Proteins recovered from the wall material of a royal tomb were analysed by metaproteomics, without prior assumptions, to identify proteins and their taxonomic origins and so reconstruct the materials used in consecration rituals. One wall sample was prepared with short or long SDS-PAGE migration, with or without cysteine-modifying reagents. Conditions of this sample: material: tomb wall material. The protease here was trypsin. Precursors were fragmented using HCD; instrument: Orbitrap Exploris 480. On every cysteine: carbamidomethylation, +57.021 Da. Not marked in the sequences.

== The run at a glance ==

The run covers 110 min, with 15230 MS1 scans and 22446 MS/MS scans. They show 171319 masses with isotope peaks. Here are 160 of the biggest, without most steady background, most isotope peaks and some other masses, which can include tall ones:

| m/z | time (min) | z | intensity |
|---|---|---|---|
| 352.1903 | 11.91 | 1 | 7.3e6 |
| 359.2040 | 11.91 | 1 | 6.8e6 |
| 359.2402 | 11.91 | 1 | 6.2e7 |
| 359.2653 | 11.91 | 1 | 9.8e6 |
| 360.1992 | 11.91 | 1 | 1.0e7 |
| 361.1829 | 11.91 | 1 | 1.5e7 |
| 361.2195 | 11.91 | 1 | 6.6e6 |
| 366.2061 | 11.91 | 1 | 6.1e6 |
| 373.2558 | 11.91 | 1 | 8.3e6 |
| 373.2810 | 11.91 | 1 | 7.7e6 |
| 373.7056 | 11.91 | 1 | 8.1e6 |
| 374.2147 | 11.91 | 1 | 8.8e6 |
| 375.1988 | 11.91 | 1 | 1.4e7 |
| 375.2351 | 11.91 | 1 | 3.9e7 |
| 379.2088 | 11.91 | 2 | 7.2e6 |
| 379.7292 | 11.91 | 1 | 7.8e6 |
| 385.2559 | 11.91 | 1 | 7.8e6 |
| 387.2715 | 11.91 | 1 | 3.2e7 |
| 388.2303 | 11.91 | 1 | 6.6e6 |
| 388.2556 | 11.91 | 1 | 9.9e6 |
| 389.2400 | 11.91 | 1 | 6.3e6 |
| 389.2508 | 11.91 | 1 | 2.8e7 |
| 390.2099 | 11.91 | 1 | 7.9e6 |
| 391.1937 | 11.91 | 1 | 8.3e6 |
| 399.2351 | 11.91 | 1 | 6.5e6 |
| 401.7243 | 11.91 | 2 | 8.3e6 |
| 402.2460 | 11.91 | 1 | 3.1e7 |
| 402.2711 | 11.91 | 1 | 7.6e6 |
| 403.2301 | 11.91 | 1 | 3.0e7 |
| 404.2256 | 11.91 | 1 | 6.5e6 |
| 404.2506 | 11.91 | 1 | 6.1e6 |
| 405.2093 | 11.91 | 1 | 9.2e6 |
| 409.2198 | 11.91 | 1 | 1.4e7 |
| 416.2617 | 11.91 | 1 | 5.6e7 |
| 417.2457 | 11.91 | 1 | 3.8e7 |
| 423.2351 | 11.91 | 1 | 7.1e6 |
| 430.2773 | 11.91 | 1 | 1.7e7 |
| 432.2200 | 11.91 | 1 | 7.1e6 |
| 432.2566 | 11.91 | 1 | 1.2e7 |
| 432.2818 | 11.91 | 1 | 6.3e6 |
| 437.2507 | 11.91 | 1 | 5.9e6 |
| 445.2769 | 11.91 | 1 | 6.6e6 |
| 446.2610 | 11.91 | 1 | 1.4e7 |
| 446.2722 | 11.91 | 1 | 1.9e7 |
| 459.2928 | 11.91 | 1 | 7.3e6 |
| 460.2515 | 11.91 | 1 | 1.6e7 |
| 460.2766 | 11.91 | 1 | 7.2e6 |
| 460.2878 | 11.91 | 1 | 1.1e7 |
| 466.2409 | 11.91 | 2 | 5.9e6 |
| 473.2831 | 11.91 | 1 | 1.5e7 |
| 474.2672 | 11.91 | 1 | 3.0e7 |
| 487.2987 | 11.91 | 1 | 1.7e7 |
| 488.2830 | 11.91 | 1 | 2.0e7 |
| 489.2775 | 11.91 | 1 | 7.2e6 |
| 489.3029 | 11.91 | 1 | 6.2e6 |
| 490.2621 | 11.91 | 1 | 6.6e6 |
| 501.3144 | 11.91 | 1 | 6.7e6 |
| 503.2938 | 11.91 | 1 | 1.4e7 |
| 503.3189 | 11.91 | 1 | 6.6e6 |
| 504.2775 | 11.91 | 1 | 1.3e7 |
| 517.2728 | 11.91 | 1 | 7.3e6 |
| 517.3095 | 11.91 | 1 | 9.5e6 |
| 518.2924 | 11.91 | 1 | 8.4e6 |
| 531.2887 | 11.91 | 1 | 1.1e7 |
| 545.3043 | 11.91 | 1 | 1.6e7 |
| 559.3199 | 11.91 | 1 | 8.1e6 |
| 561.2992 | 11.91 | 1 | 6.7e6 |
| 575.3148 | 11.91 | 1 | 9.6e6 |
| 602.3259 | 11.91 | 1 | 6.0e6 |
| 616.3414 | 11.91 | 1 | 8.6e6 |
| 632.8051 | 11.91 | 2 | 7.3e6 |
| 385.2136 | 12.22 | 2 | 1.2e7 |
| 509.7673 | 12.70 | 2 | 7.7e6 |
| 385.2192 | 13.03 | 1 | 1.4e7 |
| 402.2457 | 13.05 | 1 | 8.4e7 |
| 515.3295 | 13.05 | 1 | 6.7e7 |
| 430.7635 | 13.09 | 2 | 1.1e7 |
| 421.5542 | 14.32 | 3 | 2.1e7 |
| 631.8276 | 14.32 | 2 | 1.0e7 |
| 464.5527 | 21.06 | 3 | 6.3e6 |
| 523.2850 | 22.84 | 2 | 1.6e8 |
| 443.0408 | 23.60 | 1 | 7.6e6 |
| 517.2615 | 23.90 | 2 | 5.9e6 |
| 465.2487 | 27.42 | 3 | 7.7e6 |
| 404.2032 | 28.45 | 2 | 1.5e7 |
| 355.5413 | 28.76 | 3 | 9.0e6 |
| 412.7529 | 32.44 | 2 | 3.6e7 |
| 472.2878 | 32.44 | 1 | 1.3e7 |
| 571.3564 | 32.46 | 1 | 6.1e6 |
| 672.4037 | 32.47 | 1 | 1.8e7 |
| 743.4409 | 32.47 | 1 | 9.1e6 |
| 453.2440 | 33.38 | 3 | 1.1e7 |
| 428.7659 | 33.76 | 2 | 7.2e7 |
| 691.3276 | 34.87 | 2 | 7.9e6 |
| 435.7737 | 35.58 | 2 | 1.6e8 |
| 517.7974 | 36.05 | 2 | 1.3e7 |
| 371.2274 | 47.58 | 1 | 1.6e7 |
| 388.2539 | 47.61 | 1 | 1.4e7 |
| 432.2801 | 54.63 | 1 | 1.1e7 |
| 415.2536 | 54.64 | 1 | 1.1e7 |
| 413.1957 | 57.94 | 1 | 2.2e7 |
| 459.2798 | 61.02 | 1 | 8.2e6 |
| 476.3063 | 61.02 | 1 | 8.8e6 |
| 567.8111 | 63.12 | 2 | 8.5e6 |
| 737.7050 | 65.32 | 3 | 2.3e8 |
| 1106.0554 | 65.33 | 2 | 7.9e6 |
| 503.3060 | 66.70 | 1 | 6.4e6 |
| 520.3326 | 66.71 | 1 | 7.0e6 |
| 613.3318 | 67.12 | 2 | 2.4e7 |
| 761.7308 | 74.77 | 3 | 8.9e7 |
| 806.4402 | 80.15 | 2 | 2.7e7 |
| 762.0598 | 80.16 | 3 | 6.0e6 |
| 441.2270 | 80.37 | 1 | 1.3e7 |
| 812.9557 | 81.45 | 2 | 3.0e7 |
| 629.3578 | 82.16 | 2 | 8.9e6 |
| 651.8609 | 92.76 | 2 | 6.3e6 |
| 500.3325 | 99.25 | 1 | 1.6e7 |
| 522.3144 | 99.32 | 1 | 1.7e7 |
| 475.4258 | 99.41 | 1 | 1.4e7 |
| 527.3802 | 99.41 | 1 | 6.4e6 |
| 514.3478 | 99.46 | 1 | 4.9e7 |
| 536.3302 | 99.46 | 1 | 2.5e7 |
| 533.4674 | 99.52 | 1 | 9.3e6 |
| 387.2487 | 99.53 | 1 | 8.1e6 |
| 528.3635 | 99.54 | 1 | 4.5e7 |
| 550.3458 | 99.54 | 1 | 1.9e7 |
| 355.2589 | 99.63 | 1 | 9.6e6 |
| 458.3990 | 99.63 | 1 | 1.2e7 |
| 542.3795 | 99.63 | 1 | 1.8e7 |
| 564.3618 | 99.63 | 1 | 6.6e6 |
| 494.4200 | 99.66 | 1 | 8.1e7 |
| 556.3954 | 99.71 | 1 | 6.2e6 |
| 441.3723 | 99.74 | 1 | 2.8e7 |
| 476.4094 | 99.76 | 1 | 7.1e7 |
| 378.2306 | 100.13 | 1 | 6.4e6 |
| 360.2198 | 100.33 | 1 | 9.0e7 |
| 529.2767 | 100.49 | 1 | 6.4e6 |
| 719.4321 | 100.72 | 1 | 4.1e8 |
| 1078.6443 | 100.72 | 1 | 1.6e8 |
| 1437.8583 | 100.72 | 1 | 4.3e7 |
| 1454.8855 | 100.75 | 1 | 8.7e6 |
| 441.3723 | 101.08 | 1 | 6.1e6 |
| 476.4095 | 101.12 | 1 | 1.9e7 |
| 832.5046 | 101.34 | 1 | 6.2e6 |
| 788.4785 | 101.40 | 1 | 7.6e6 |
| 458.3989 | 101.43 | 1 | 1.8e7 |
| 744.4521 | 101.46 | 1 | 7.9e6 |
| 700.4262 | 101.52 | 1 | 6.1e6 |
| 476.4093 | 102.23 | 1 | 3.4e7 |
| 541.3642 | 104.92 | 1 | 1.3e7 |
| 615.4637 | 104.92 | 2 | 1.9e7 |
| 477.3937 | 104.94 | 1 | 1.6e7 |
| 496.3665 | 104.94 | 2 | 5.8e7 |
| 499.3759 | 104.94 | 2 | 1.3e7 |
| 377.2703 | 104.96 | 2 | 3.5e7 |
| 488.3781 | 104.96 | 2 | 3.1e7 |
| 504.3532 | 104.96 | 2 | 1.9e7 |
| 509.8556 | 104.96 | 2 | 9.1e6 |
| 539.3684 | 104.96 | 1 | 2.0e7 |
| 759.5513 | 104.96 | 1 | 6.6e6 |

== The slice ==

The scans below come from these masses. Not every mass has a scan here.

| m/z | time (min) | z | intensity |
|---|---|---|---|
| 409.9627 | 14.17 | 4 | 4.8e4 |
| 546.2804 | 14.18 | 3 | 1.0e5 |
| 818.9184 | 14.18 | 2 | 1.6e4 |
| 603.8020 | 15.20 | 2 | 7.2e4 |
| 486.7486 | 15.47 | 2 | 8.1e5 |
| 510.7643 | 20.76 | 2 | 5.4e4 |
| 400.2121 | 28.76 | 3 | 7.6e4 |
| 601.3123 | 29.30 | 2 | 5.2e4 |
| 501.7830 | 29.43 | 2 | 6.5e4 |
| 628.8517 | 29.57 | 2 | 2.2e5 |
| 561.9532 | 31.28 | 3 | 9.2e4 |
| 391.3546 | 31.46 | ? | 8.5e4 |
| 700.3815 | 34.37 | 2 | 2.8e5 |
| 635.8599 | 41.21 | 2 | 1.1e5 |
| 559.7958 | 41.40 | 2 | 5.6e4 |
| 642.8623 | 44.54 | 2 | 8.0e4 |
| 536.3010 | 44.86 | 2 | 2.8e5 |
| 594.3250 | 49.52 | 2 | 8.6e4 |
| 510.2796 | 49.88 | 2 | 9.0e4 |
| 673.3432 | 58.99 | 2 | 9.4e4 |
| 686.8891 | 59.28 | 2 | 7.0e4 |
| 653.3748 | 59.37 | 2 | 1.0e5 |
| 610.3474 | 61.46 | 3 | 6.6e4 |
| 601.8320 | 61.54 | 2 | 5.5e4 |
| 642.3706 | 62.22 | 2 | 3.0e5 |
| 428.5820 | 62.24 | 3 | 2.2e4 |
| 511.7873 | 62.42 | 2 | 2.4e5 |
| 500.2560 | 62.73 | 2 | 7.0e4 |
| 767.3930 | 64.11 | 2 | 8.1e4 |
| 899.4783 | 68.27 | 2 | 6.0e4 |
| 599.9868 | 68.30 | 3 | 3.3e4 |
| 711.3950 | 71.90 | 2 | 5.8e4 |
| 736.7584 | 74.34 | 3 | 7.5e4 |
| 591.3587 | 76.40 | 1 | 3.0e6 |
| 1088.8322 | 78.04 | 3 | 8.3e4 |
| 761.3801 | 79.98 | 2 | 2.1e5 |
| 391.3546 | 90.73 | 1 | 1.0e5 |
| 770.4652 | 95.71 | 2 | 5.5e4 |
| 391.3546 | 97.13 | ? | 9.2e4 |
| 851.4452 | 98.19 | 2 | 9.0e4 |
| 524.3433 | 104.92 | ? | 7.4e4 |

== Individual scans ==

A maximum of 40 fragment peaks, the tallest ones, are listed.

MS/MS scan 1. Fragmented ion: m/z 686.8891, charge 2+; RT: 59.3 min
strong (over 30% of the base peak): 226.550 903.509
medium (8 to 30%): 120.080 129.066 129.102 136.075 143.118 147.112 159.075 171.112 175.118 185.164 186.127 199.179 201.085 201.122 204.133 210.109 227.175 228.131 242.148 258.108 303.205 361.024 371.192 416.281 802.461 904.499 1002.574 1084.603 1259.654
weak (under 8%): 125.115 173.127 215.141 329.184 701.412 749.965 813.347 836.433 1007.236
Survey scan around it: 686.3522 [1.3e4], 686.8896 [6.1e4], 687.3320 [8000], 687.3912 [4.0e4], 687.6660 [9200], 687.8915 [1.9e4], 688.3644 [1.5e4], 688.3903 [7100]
Potential peptides: {"IGAEVTTGDILVGK": "99%"}
Peak labels:
903.509 → y9
129.102 → y1-H2O
171.112 → b2
258.108 → internal GAE
802.461 → y8
204.133 → y2
242.148 → b3
371.192 → b4
147.112 → y1
416.281 → y4
1002.574 → y10
143.118 → a2
701.412 → y7

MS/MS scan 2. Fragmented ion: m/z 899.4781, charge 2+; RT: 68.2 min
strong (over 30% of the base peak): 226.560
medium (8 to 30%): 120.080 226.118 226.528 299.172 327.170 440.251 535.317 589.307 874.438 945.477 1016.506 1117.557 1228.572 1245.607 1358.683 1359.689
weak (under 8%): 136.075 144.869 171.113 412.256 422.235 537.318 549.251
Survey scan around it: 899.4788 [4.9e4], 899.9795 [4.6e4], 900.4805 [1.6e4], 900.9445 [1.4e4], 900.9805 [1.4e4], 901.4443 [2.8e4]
Potential peptides: {"TPGALLQTAAGLDNVSGGR": "90%"}
Peak labels:
1117.557 → y12
1245.607 → y13
1016.506 → y11
1359.689 → y14 13C
874.438 → y9
226.118 → internal PGA
945.477 → y10
327.170 → b4
589.307 → y6
535.317 → b6-H2O
1358.683 → y14
440.251 → b5
299.172 → a4
1228.572 → y13-NH3
422.235 → b5-H2O
171.113 → a2
412.256 → a5

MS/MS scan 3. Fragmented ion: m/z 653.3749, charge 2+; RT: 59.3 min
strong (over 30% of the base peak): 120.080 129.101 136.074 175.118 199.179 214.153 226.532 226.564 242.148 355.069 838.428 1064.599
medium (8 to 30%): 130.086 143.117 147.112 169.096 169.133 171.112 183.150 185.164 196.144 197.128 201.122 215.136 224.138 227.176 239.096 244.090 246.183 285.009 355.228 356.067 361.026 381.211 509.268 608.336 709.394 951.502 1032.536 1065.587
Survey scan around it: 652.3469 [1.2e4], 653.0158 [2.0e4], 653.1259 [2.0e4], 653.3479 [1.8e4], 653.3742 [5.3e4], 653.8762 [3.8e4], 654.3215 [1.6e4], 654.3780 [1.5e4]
Potential peptides: {"QILLETVQYAK": "99%"}
Peak labels:
214.153 → a2
136.074 → imm. Y
1064.599 → y9
129.101 → y1-H2O
838.428 → y7
242.148 → b2
951.502 → y8
147.112 → y1
224.138 → b2-H2O
709.394 → y6
201.122 → y2-NH3
381.211 → y3
355.228 → b3
509.268 → y4
130.086 → y1-NH3
608.336 → y5

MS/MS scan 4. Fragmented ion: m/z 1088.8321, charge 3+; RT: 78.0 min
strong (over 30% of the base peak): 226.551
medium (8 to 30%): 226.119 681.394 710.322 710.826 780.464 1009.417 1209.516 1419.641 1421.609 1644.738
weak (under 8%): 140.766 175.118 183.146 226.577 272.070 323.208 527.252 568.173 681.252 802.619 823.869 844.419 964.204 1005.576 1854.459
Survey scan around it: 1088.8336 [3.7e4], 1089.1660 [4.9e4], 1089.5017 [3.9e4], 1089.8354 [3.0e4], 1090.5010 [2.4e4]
Potential peptides: {"(+42.01)-SCYDLCPPKTSVAVPQPIAESCNELCAR": "90%"}
Peak labels:
1419.641 → y12
1644.738 → y14
710.826 → y12++ 13C
1009.417 → y8
710.322 → y12++
1209.516 → y10
681.252 → b5
272.070 → b2-H2O
568.173 → b4
323.208 → internal PPK
175.118 → y1

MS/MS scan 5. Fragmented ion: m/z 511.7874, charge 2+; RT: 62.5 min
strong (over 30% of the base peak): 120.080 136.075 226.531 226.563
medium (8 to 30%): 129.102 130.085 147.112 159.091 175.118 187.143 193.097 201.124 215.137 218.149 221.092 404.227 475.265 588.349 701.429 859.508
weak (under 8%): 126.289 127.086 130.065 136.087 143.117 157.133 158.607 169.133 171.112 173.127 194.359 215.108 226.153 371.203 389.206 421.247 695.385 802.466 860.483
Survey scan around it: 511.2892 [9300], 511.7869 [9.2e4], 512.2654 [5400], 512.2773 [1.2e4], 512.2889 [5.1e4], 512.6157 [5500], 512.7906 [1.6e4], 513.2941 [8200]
Potential peptides: {"YGTLIAWAK": "99%"}
Peak labels:
136.075 → imm. Y
129.102 → y1-H2O
147.112 → y1
588.349 → y5
221.092 → b2
475.265 → y4
404.227 → y3
159.091 → imm. W
859.508 → y8
187.143 → internal TL-CO
193.097 → a2
218.149 → y2
701.429 → y6
130.085 → y1-NH3
215.137 → internal TL
201.124 → y2-NH3
421.247 → y8-H2O++

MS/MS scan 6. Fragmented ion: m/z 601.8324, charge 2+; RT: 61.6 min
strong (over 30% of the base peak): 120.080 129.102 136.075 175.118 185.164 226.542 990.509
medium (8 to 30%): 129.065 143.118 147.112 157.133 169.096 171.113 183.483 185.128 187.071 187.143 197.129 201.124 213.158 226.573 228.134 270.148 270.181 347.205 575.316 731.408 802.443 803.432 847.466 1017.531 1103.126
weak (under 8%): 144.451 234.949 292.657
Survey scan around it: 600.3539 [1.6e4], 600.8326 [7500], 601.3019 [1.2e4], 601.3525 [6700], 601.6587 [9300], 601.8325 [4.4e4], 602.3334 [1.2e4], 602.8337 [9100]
Potential peptides: {"VIGMAGVLDTAR": "99%"}
Peak labels:
990.509 → y10
185.164 → a2
175.118 → y1
802.443 → y8
731.408 → y7
270.181 → b3
575.316 → y5
213.158 → b2
347.205 → y3
228.134 → internal AGV

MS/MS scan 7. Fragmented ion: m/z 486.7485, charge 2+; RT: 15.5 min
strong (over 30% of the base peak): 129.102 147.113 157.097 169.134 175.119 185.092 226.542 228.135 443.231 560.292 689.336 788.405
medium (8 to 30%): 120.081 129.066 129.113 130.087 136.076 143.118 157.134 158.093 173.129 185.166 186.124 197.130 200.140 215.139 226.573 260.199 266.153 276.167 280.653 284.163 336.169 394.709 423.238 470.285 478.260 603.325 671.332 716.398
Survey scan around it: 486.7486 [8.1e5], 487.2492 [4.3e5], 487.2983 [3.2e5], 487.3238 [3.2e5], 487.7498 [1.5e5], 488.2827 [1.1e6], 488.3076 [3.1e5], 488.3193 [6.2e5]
Potential peptides: {"SPVEHFTR": "99%"}
Peak labels:
175.119 → y1
689.336 → y5
560.292 → y4
788.405 → y6
443.231 → y7++
185.092 → b2
157.097 → a2
169.134 → internal PV-CO
423.238 → y3
284.163 → b3
197.130 → internal PV
671.332 → y5-H2O
276.167 → y2
120.081 → imm. F
266.153 → b3-H2O
394.709 → y6++
158.093 → y1-NH3
280.653 → y4++
336.169 → y5-H2O++
129.113 → imm. R

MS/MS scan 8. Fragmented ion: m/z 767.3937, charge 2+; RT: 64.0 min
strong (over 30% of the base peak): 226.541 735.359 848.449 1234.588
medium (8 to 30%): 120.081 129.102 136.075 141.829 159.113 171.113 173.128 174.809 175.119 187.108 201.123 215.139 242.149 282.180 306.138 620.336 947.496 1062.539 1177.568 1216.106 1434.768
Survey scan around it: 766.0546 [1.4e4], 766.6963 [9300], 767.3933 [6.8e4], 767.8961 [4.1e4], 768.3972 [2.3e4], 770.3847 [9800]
Potential peptides: {"VSIGDDVIDGTISSR": "99%"}
Peak labels:
848.449 → y8
1234.588 → y12
735.359 → y7
620.336 → y6
1177.568 → y11
187.108 → b2
159.113 → a2
175.119 → y1
1062.539 → y10
173.128 → internal SI-CO
215.139 → internal TI
201.123 → internal SI
171.113 → internal IG
282.180 → b3-H2O

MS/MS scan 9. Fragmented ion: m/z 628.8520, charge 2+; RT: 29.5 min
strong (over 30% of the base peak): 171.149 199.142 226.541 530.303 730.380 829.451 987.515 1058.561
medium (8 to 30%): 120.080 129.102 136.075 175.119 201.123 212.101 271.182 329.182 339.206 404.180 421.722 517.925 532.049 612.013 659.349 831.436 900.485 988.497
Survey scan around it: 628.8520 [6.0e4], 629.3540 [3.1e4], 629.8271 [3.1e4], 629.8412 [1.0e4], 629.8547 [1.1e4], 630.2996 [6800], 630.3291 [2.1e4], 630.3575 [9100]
Potential peptides: {"VVASAVAEGVQAR": "99%"}
Peak labels:
1058.561 → y11
171.149 → a2
730.380 → y7
199.142 → b2
829.451 → y8
530.303 → y5
987.515 → y10
175.119 → y1
659.349 → y6
900.485 → y9
329.182 → internal VASA
339.206 → b4-H2O

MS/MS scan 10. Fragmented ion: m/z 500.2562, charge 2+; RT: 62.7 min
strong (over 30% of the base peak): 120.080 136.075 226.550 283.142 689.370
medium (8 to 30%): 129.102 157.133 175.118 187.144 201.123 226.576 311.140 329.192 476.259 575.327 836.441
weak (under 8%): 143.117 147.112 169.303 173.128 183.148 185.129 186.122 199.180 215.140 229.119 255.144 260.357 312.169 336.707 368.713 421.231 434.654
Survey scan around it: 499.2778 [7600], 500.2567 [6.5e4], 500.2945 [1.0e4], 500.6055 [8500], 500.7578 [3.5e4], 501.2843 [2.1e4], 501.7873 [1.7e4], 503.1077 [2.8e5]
Potential peptides: {"YFNVFGPR": "99%"}
Peak labels:
136.075 → imm. Y
120.080 → imm. F
689.370 → y6
283.142 → a2
476.259 → y4
175.118 → y1
329.192 → y3
575.327 → y5
836.441 → y7
311.140 → b2
255.144 → y2-NH3

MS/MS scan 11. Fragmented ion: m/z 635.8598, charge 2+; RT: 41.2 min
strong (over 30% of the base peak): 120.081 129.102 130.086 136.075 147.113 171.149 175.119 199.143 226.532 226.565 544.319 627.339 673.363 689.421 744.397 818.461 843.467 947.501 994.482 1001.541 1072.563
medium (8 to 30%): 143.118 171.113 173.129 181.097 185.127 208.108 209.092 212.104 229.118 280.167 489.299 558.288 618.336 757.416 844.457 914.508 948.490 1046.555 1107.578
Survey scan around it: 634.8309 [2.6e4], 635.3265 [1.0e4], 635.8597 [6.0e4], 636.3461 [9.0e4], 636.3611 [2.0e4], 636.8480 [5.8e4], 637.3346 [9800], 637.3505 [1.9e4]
Potential peptides: no peptide assigned

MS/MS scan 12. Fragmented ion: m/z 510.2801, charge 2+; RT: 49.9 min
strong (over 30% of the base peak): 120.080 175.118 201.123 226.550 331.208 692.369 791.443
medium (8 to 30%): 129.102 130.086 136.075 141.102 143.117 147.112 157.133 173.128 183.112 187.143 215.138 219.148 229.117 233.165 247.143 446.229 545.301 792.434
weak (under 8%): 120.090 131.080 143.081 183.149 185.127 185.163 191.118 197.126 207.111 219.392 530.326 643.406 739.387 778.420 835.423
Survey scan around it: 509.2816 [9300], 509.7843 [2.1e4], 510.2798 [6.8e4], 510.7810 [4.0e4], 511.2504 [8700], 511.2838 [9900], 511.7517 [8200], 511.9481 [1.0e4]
Potential peptides: {"EVVFVDGVR": "99%"}
Peak labels:
120.080 → imm. F
201.123 → a2
692.369 → y6
331.208 → y3
175.118 → y1
791.443 → y7
545.301 → y5
229.117 → b2
219.148 → internal VF-CO
247.143 → internal VF

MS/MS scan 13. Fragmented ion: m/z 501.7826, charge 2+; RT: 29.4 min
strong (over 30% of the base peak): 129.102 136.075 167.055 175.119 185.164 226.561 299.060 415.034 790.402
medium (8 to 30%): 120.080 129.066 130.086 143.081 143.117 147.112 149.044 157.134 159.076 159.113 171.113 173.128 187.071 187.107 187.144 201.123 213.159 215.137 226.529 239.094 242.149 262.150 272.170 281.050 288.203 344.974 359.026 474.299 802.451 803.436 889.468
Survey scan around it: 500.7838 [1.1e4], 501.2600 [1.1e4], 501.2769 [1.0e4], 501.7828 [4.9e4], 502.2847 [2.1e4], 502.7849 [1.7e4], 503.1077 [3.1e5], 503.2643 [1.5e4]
Potential peptides: {"LVSNDLVSR": "80%"}
Peak labels:
790.402 → y7
185.164 → a2
175.119 → y1
213.159 → b2
889.468 → y8
474.299 → y4
262.150 → y2

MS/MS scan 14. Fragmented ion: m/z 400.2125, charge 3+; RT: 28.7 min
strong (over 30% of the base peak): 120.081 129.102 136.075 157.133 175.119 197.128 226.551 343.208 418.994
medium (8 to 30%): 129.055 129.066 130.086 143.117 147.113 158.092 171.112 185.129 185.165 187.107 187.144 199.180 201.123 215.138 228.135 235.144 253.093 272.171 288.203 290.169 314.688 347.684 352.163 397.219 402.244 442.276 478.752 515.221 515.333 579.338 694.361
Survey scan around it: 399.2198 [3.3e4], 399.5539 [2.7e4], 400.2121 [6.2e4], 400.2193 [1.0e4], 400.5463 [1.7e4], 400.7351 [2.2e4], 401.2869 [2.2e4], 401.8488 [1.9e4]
Potential peptides: {"ELYVDHVPAR": "99%"}
Peak labels:
136.075 → imm. Y
175.119 → y1
343.208 → y3
215.138 → a2
397.219 → y7++
694.361 → y6
347.684 → y6++
442.276 → y4
478.752 → y8++
158.092 → y1-NH3
515.221 → internal YVDH
352.163 → internal VDH
579.338 → y5
290.169 → y5++

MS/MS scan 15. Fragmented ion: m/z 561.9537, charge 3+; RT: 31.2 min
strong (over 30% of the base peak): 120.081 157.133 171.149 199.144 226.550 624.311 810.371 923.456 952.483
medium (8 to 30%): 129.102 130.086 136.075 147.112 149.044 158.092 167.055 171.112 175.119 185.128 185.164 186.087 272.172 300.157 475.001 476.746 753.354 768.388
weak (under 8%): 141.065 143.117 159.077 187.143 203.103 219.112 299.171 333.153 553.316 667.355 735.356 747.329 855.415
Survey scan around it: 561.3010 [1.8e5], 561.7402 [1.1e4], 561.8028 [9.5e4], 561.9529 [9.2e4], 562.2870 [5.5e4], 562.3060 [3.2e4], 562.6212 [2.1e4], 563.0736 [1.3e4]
Potential peptides: {"AINAFTNPSTNSYKR": "99%"}
Peak labels:
120.081 → imm. F
952.483 → y8
157.133 → a2
175.119 → y1
136.075 → imm. Y
185.128 → b2
476.746 → y8++
158.092 → y1-NH3
667.355 → y5
299.171 → b3
333.153 → internal NAF

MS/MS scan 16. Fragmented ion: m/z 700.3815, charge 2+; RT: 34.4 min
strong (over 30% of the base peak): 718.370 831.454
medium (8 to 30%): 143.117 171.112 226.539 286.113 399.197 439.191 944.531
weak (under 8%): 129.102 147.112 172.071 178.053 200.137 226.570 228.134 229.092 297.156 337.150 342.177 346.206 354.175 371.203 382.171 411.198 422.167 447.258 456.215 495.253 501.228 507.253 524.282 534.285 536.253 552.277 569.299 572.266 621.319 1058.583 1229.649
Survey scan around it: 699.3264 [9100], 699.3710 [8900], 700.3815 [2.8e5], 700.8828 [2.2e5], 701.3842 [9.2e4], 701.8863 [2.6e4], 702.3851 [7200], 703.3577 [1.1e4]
Potential peptides: {"AAAQNIVPTSTGAAK": "99%"}
Peak labels:
831.454 → y9
439.191 → b5-NH3
944.531 → y10
569.299 → b6
552.277 → b6-NH3
342.177 → b4
1058.583 → y11
456.215 → b5
534.285 → y6
147.112 → y1
200.137 → y2-H2O
346.206 → y4
129.102 → y1-H2O
447.258 → y5

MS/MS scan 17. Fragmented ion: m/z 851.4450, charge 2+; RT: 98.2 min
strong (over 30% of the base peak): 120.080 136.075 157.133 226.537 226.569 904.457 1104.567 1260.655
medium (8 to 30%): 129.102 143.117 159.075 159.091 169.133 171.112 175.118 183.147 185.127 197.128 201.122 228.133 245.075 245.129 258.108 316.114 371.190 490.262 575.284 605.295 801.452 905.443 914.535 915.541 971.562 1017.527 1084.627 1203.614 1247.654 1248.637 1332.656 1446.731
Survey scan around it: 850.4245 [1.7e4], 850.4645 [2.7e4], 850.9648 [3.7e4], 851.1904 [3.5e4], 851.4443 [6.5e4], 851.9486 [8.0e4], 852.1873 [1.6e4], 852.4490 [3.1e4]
Potential peptides: {"ALADAGVSIWLDDLSR": "99%"}
Peak labels:
1104.567 → y9
904.457 → y7
1260.655 → y11
157.133 → a2
175.118 → y1
185.127 → b2
159.091 → imm. W
245.129 → y2-NH3
1017.527 → y8
1203.614 → y10
490.262 → y4
605.295 → y5
228.133 → internal AGV
1446.731 → y13
258.108 → internal ADA
371.190 → b4

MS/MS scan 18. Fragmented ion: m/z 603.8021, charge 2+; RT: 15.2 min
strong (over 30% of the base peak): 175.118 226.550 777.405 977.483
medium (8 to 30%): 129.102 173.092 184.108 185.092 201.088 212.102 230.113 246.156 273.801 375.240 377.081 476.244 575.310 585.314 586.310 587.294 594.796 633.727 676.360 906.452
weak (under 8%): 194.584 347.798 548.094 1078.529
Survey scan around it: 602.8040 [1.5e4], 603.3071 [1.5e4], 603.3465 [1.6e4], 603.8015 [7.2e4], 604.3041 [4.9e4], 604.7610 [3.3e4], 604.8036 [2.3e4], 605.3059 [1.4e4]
Potential peptides: {"QTAETTVSE(+14.02)AR": "90%"}
Peak labels:
175.118 → y1
977.483 → y9
777.405 → y7
594.796 → precursor-H2O++
906.452 → y8
676.360 → y6
212.102 → b2-H2O
476.244 → y4
575.310 → y5
246.156 → y2
201.088 → internal AE
230.113 → b2
173.092 → internal TA
1078.529 → y10

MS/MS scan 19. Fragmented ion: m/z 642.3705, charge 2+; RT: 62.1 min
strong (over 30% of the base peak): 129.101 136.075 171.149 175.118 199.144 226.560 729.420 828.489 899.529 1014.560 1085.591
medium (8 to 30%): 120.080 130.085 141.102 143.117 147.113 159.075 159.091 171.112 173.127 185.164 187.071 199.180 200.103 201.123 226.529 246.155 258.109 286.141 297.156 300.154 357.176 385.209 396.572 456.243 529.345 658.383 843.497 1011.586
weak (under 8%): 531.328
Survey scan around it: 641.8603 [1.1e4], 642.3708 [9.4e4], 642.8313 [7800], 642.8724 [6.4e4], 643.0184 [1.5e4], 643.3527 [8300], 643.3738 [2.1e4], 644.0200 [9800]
Potential peptides: {"VVADAVAEGLIAR": "99%"}
Peak labels:
171.149 → a2
1085.591 → y11
729.420 → y7
199.144 → b2
828.489 → y8
899.529 → y9
175.118 → y1
1014.560 → y10
529.345 → y5
357.176 → internal VADA
658.383 → y6
258.109 → internal ADA
456.243 → b5
286.141 → internal VAD
385.209 → b4
171.112 → internal VA
143.117 → internal VA-CO
300.154 → internal VAE
246.155 → y2
187.071 → internal AD
159.075 → internal AD-CO

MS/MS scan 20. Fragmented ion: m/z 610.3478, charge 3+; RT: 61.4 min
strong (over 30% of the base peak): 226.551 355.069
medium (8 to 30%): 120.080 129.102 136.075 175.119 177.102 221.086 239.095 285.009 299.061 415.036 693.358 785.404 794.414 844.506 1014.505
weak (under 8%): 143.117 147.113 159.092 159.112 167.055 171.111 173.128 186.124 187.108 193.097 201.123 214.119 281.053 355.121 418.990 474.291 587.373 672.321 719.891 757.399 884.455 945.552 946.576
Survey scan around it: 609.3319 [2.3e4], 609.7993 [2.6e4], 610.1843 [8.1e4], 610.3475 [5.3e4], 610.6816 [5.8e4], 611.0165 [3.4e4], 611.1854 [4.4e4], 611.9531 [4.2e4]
Potential peptides: {"IKEEDGIVTGTVIEVVK": "99%"}
Peak labels:
129.102 → y1-H2O
794.414 → y15++
785.404 → b7
844.506 → y8
173.128 → y3++
474.291 → y4
945.552 → y9
672.321 → b6
147.113 → y1
587.373 → y5

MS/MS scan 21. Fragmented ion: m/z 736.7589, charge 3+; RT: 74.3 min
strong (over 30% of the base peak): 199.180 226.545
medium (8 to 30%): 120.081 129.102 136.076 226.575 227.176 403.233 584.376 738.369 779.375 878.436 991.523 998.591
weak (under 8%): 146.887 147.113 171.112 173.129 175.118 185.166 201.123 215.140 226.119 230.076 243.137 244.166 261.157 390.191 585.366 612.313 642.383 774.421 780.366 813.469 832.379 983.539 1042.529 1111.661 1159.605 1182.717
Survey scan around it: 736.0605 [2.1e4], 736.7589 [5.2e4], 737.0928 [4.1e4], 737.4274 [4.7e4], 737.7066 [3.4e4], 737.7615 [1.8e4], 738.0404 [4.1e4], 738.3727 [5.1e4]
Potential peptides: {"LIEGAVNDLTAITGQKPLINK": "90%"}
Peak labels:
199.180 → a2
129.102 → y1-H2O
227.176 → b2
998.591 → y9
584.376 → y5
147.113 → y1
1182.717 → y11
261.157 → y2
813.469 → y15++
244.166 → y4++
642.383 → y12++

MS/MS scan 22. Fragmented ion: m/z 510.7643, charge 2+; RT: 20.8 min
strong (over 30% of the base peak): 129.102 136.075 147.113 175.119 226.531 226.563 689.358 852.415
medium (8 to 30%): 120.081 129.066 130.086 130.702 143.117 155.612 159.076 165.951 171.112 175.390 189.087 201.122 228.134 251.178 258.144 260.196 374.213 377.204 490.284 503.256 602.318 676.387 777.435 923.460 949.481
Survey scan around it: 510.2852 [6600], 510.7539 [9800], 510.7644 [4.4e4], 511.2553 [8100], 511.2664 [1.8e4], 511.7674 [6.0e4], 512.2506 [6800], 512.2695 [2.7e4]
Potential peptides: {"AGDTSVLTEK": "99%"}
Peak labels:
129.102 → y1-H2O
147.113 → y1
129.066 → b2
949.481 → y9
777.435 → y7
377.204 → y3
130.086 → y1-NH3
676.387 → y6
490.284 → y4
258.144 → y2-H2O

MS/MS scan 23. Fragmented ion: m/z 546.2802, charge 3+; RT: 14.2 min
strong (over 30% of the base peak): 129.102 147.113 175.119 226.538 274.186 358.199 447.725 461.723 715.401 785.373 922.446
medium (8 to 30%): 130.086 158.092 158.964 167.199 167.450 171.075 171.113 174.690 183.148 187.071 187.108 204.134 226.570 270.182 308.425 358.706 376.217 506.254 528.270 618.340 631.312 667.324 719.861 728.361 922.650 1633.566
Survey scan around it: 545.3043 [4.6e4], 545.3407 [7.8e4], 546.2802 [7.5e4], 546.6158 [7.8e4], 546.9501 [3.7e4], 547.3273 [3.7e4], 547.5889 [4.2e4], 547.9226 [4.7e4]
Potential peptides: {"LREEEAGHPIEATGK": "99%"}
Peak labels:
785.373 → b7
129.102 → y1-H2O
715.401 → y7
922.446 → b8
461.723 → b8++
358.199 → y7++
147.113 → y1
130.086 → y1-NH3
618.340 → y6
631.312 → b11++
204.134 → y2
728.361 → b6
187.108 → y2-NH3
376.217 → y4
528.270 → b4

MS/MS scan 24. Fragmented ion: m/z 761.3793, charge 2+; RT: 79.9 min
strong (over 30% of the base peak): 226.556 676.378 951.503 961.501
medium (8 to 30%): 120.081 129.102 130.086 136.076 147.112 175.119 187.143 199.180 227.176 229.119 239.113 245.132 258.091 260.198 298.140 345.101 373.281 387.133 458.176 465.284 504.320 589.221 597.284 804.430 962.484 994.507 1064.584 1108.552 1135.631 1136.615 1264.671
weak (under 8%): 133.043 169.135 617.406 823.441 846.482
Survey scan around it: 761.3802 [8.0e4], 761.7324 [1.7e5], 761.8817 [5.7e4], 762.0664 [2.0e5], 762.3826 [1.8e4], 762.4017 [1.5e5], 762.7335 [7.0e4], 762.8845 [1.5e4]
Potential peptides: {"CPEALFQPSFLGR": "99%"}
Peak labels:
676.378 → y6
951.503 → y8
387.133 → b3
458.176 → b4
1064.584 → y9
120.081 → imm. F
804.430 → y7
1135.631 → y10
1264.671 → y11
298.140 → internal PEA
175.119 → y1
258.091 → b2
133.043 → a1
Another precursor seems to contribute: IITHPNFNGNTLDNDIMLIK, 3+, precursor 761.73. Ions: y1 147.112, b2 227.176, y2 260.198, y3 373.281, b4 465.284, y4 504.320, y5 617.406, b7 823.441, y7 846.482, y8 961.501, b9 994.507, b10 1108.552

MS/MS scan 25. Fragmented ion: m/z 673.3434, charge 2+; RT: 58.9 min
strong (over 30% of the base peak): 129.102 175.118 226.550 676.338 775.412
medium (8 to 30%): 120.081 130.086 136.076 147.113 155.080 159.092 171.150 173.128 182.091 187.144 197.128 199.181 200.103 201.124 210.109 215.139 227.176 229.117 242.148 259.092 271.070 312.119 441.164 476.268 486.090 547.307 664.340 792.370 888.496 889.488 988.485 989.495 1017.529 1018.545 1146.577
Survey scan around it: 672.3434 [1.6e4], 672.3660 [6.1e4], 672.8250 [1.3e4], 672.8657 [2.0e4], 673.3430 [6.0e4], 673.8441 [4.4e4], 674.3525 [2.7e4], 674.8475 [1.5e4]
Potential peptides: {"QAEELVQ(+0.98)AGLMR": "99%"}
Peak labels:
676.338 → y6
775.412 → y7
175.118 → y1
1146.577 → y10
888.496 → y8
664.340 → precursor-H2O++
441.164 → b4-NH3
547.307 → y5
1017.529 → y9
476.268 → y4
182.091 → b2-H2O
312.119 → b3-NH3
242.148 → internal AGL
200.103 → b2

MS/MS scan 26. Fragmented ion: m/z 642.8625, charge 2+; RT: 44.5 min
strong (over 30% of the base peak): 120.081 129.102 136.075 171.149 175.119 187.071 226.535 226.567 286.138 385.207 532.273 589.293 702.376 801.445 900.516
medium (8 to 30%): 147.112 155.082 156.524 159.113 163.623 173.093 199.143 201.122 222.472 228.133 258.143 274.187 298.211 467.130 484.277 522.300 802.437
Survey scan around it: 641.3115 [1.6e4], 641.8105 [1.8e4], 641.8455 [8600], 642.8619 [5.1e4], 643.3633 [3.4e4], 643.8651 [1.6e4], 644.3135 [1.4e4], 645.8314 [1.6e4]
Potential peptides: {"GEVVVVIGPSGSGK": "99%"}
Peak labels:
589.293 → y7
286.138 → b3
702.376 → y8
187.071 → b2
129.102 → y1-H2O
801.445 → y9
900.516 → y10
532.273 → y6
385.207 → b4
171.149 → internal VV-CO
484.277 → b5
199.143 → internal VV
147.112 → y1
298.211 → internal VVV
155.082 → internal GP
258.143 → a3

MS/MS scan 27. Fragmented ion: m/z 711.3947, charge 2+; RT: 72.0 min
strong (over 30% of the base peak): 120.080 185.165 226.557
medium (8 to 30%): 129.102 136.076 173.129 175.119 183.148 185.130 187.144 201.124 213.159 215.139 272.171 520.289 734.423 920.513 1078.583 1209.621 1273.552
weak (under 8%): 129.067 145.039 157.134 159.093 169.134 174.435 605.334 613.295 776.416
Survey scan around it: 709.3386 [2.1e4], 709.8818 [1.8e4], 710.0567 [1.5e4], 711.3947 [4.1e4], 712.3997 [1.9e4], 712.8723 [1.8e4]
Potential peptides: {"IVMGTSVLTPTFR": "99%"}
Peak labels:
185.165 → a2
120.080 → imm. F
175.119 → y1
1209.621 → y11
920.513 → y8
1078.583 → y10
213.159 → b2
734.423 → y6
520.289 → y4

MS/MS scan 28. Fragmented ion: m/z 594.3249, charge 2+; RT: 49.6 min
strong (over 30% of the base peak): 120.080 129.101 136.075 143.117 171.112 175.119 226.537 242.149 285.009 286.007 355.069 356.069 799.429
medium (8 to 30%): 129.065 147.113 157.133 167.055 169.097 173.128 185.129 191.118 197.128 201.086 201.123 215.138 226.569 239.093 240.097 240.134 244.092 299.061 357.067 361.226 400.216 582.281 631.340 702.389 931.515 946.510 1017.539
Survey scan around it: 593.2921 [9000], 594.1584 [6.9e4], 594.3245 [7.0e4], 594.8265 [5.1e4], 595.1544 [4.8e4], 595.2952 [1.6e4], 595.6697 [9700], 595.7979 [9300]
Potential peptides: {"VAAFPALQGDAK": "99%"}
Peak labels:
799.429 → y8
171.112 → b2
242.149 → b3
120.080 → imm. F
129.101 → y1-H2O
143.117 → a2
400.216 → y8++
147.113 → y1
201.123 → y2-NH3
1017.539 → y10
631.340 → y6
946.510 → y9
702.389 → y7
244.092 → internal GDA

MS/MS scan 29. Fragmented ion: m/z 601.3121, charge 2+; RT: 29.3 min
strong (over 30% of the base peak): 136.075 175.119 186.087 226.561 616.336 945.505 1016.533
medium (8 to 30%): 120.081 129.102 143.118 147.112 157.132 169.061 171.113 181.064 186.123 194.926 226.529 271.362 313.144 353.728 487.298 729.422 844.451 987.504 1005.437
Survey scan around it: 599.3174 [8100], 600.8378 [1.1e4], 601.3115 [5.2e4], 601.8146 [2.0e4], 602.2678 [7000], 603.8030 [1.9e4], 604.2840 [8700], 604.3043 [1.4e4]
Potential peptides: {"GQATDIEIQAR": "99%"}
Peak labels:
175.119 → y1
186.087 → b2
1016.533 → y9
616.336 → y5
945.505 → y8
844.451 → y7
169.061 → b2-NH3
729.422 → y6
487.298 → y4

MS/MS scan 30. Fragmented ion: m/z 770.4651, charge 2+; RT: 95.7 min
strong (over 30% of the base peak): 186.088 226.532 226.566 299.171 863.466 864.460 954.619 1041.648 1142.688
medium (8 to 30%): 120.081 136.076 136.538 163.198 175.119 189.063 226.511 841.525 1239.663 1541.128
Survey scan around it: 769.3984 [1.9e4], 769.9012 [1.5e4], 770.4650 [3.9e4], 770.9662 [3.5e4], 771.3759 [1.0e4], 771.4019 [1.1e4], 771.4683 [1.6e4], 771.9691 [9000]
Potential peptides: {"ANLVTSLQLAVLAAR": "99%"}
Peak labels:
186.088 → b2
1142.688 → y11
299.171 → b3
1041.648 → y10
954.619 → y9
841.525 → y8
175.119 → y1

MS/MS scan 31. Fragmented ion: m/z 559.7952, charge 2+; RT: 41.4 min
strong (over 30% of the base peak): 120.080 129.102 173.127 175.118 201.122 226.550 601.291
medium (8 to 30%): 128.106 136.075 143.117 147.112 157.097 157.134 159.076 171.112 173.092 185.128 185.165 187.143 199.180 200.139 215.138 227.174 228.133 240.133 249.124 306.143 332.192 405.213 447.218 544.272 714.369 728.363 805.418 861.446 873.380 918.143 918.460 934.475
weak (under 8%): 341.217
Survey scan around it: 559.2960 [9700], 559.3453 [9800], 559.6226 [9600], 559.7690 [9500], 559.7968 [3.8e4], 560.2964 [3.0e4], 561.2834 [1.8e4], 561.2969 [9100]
Potential peptides: {"VTGFLGPN(+0.98)GAGK": "98%"}
Peak labels:
120.080 → imm. F
601.291 → y7
129.102 → y1-H2O
201.122 → b2
173.127 → a2
544.272 → y6
714.369 → y8
918.460 → y10
240.133 → b3-H2O
332.192 → y4
447.218 → y5
306.143 → internal TGF
147.112 → y1
861.446 → y9
405.213 → b4

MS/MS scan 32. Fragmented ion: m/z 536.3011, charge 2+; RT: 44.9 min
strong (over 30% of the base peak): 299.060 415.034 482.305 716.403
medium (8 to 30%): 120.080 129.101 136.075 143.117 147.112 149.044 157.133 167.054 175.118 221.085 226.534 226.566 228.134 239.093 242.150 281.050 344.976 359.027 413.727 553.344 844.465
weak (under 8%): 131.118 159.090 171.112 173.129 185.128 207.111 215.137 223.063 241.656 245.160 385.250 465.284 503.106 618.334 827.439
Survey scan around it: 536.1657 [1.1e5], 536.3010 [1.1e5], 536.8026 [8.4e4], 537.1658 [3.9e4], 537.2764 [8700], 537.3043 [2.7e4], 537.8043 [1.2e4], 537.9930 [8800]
Potential peptides: {"GGIQYAPPVR(+14.02)": "30%"}
Peak labels:
716.403 → y6
482.305 → y4
553.344 → y5
136.075 → imm. Y
844.465 → y7
228.134 → b3
465.284 → y4-NH3
827.439 → y7-NH3
385.250 → y3

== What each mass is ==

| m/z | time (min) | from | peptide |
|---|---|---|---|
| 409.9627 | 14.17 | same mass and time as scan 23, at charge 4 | LREEEAGHPIEATGK |
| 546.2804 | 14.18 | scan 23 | LREEEAGHPIEATGK |
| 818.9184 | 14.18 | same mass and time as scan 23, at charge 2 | LREEEAGHPIEATGK |
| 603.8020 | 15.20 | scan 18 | QTAETTVSE(+14.02)AR |
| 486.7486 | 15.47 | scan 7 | SPVEHFTR |
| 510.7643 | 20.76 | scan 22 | AGDTSVLTEK |
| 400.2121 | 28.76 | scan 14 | ELYVDHVPAR |
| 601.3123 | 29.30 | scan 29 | GQATDIEIQAR |
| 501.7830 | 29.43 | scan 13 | LVSNDLVSR (uncertain) |
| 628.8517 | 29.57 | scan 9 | VVASAVAEGVQAR |
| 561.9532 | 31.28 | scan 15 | AINAFTNPSTNSYKR |
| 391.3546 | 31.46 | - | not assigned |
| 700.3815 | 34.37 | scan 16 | AAAQNIVPTSTGAAK |
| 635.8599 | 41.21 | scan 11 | not assigned |
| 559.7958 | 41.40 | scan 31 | VTGFLGPN(+0.98)GAGK |
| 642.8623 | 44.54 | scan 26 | GEVVVVIGPSGSGK |
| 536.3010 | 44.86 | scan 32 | GGIQYAPPVR(+14.02) (only a guess) |
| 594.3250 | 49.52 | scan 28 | VAAFPALQGDAK |
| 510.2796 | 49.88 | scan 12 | EVVFVDGVR |
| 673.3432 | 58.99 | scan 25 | QAEELVQ(+0.98)AGLMR |
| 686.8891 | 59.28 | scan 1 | IGAEVTTGDILVGK |
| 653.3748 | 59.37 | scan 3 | QILLETVQYAK |
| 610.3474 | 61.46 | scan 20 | IKEEDGIVTGTVIEVVK |
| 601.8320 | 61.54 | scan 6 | VIGMAGVLDTAR |
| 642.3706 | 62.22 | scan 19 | VVADAVAEGLIAR |
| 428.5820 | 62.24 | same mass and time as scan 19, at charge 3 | VVADAVAEGLIAR |
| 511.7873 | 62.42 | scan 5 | YGTLIAWAK |
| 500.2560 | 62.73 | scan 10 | YFNVFGPR |
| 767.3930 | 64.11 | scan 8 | VSIGDDVIDGTISSR |
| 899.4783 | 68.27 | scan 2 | TPGALLQTAAGLDNVSGGR |
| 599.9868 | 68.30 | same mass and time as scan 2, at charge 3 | TPGALLQTAAGLDNVSGGR |
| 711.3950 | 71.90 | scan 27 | IVMGTSVLTPTFR |
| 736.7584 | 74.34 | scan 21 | LIEGAVNDLTAITGQKPLINK |
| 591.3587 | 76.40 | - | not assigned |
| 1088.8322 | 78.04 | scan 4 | (+42.01)-SCYDLCPPKTSVAVPQPIAESCNELCAR |
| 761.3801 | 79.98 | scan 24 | CPEALFQPSFLGR |
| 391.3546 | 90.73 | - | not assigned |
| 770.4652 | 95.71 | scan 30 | ANLVTSLQLAVLAAR |
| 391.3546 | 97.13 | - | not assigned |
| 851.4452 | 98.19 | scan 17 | ALADAGVSIWLDDLSR |
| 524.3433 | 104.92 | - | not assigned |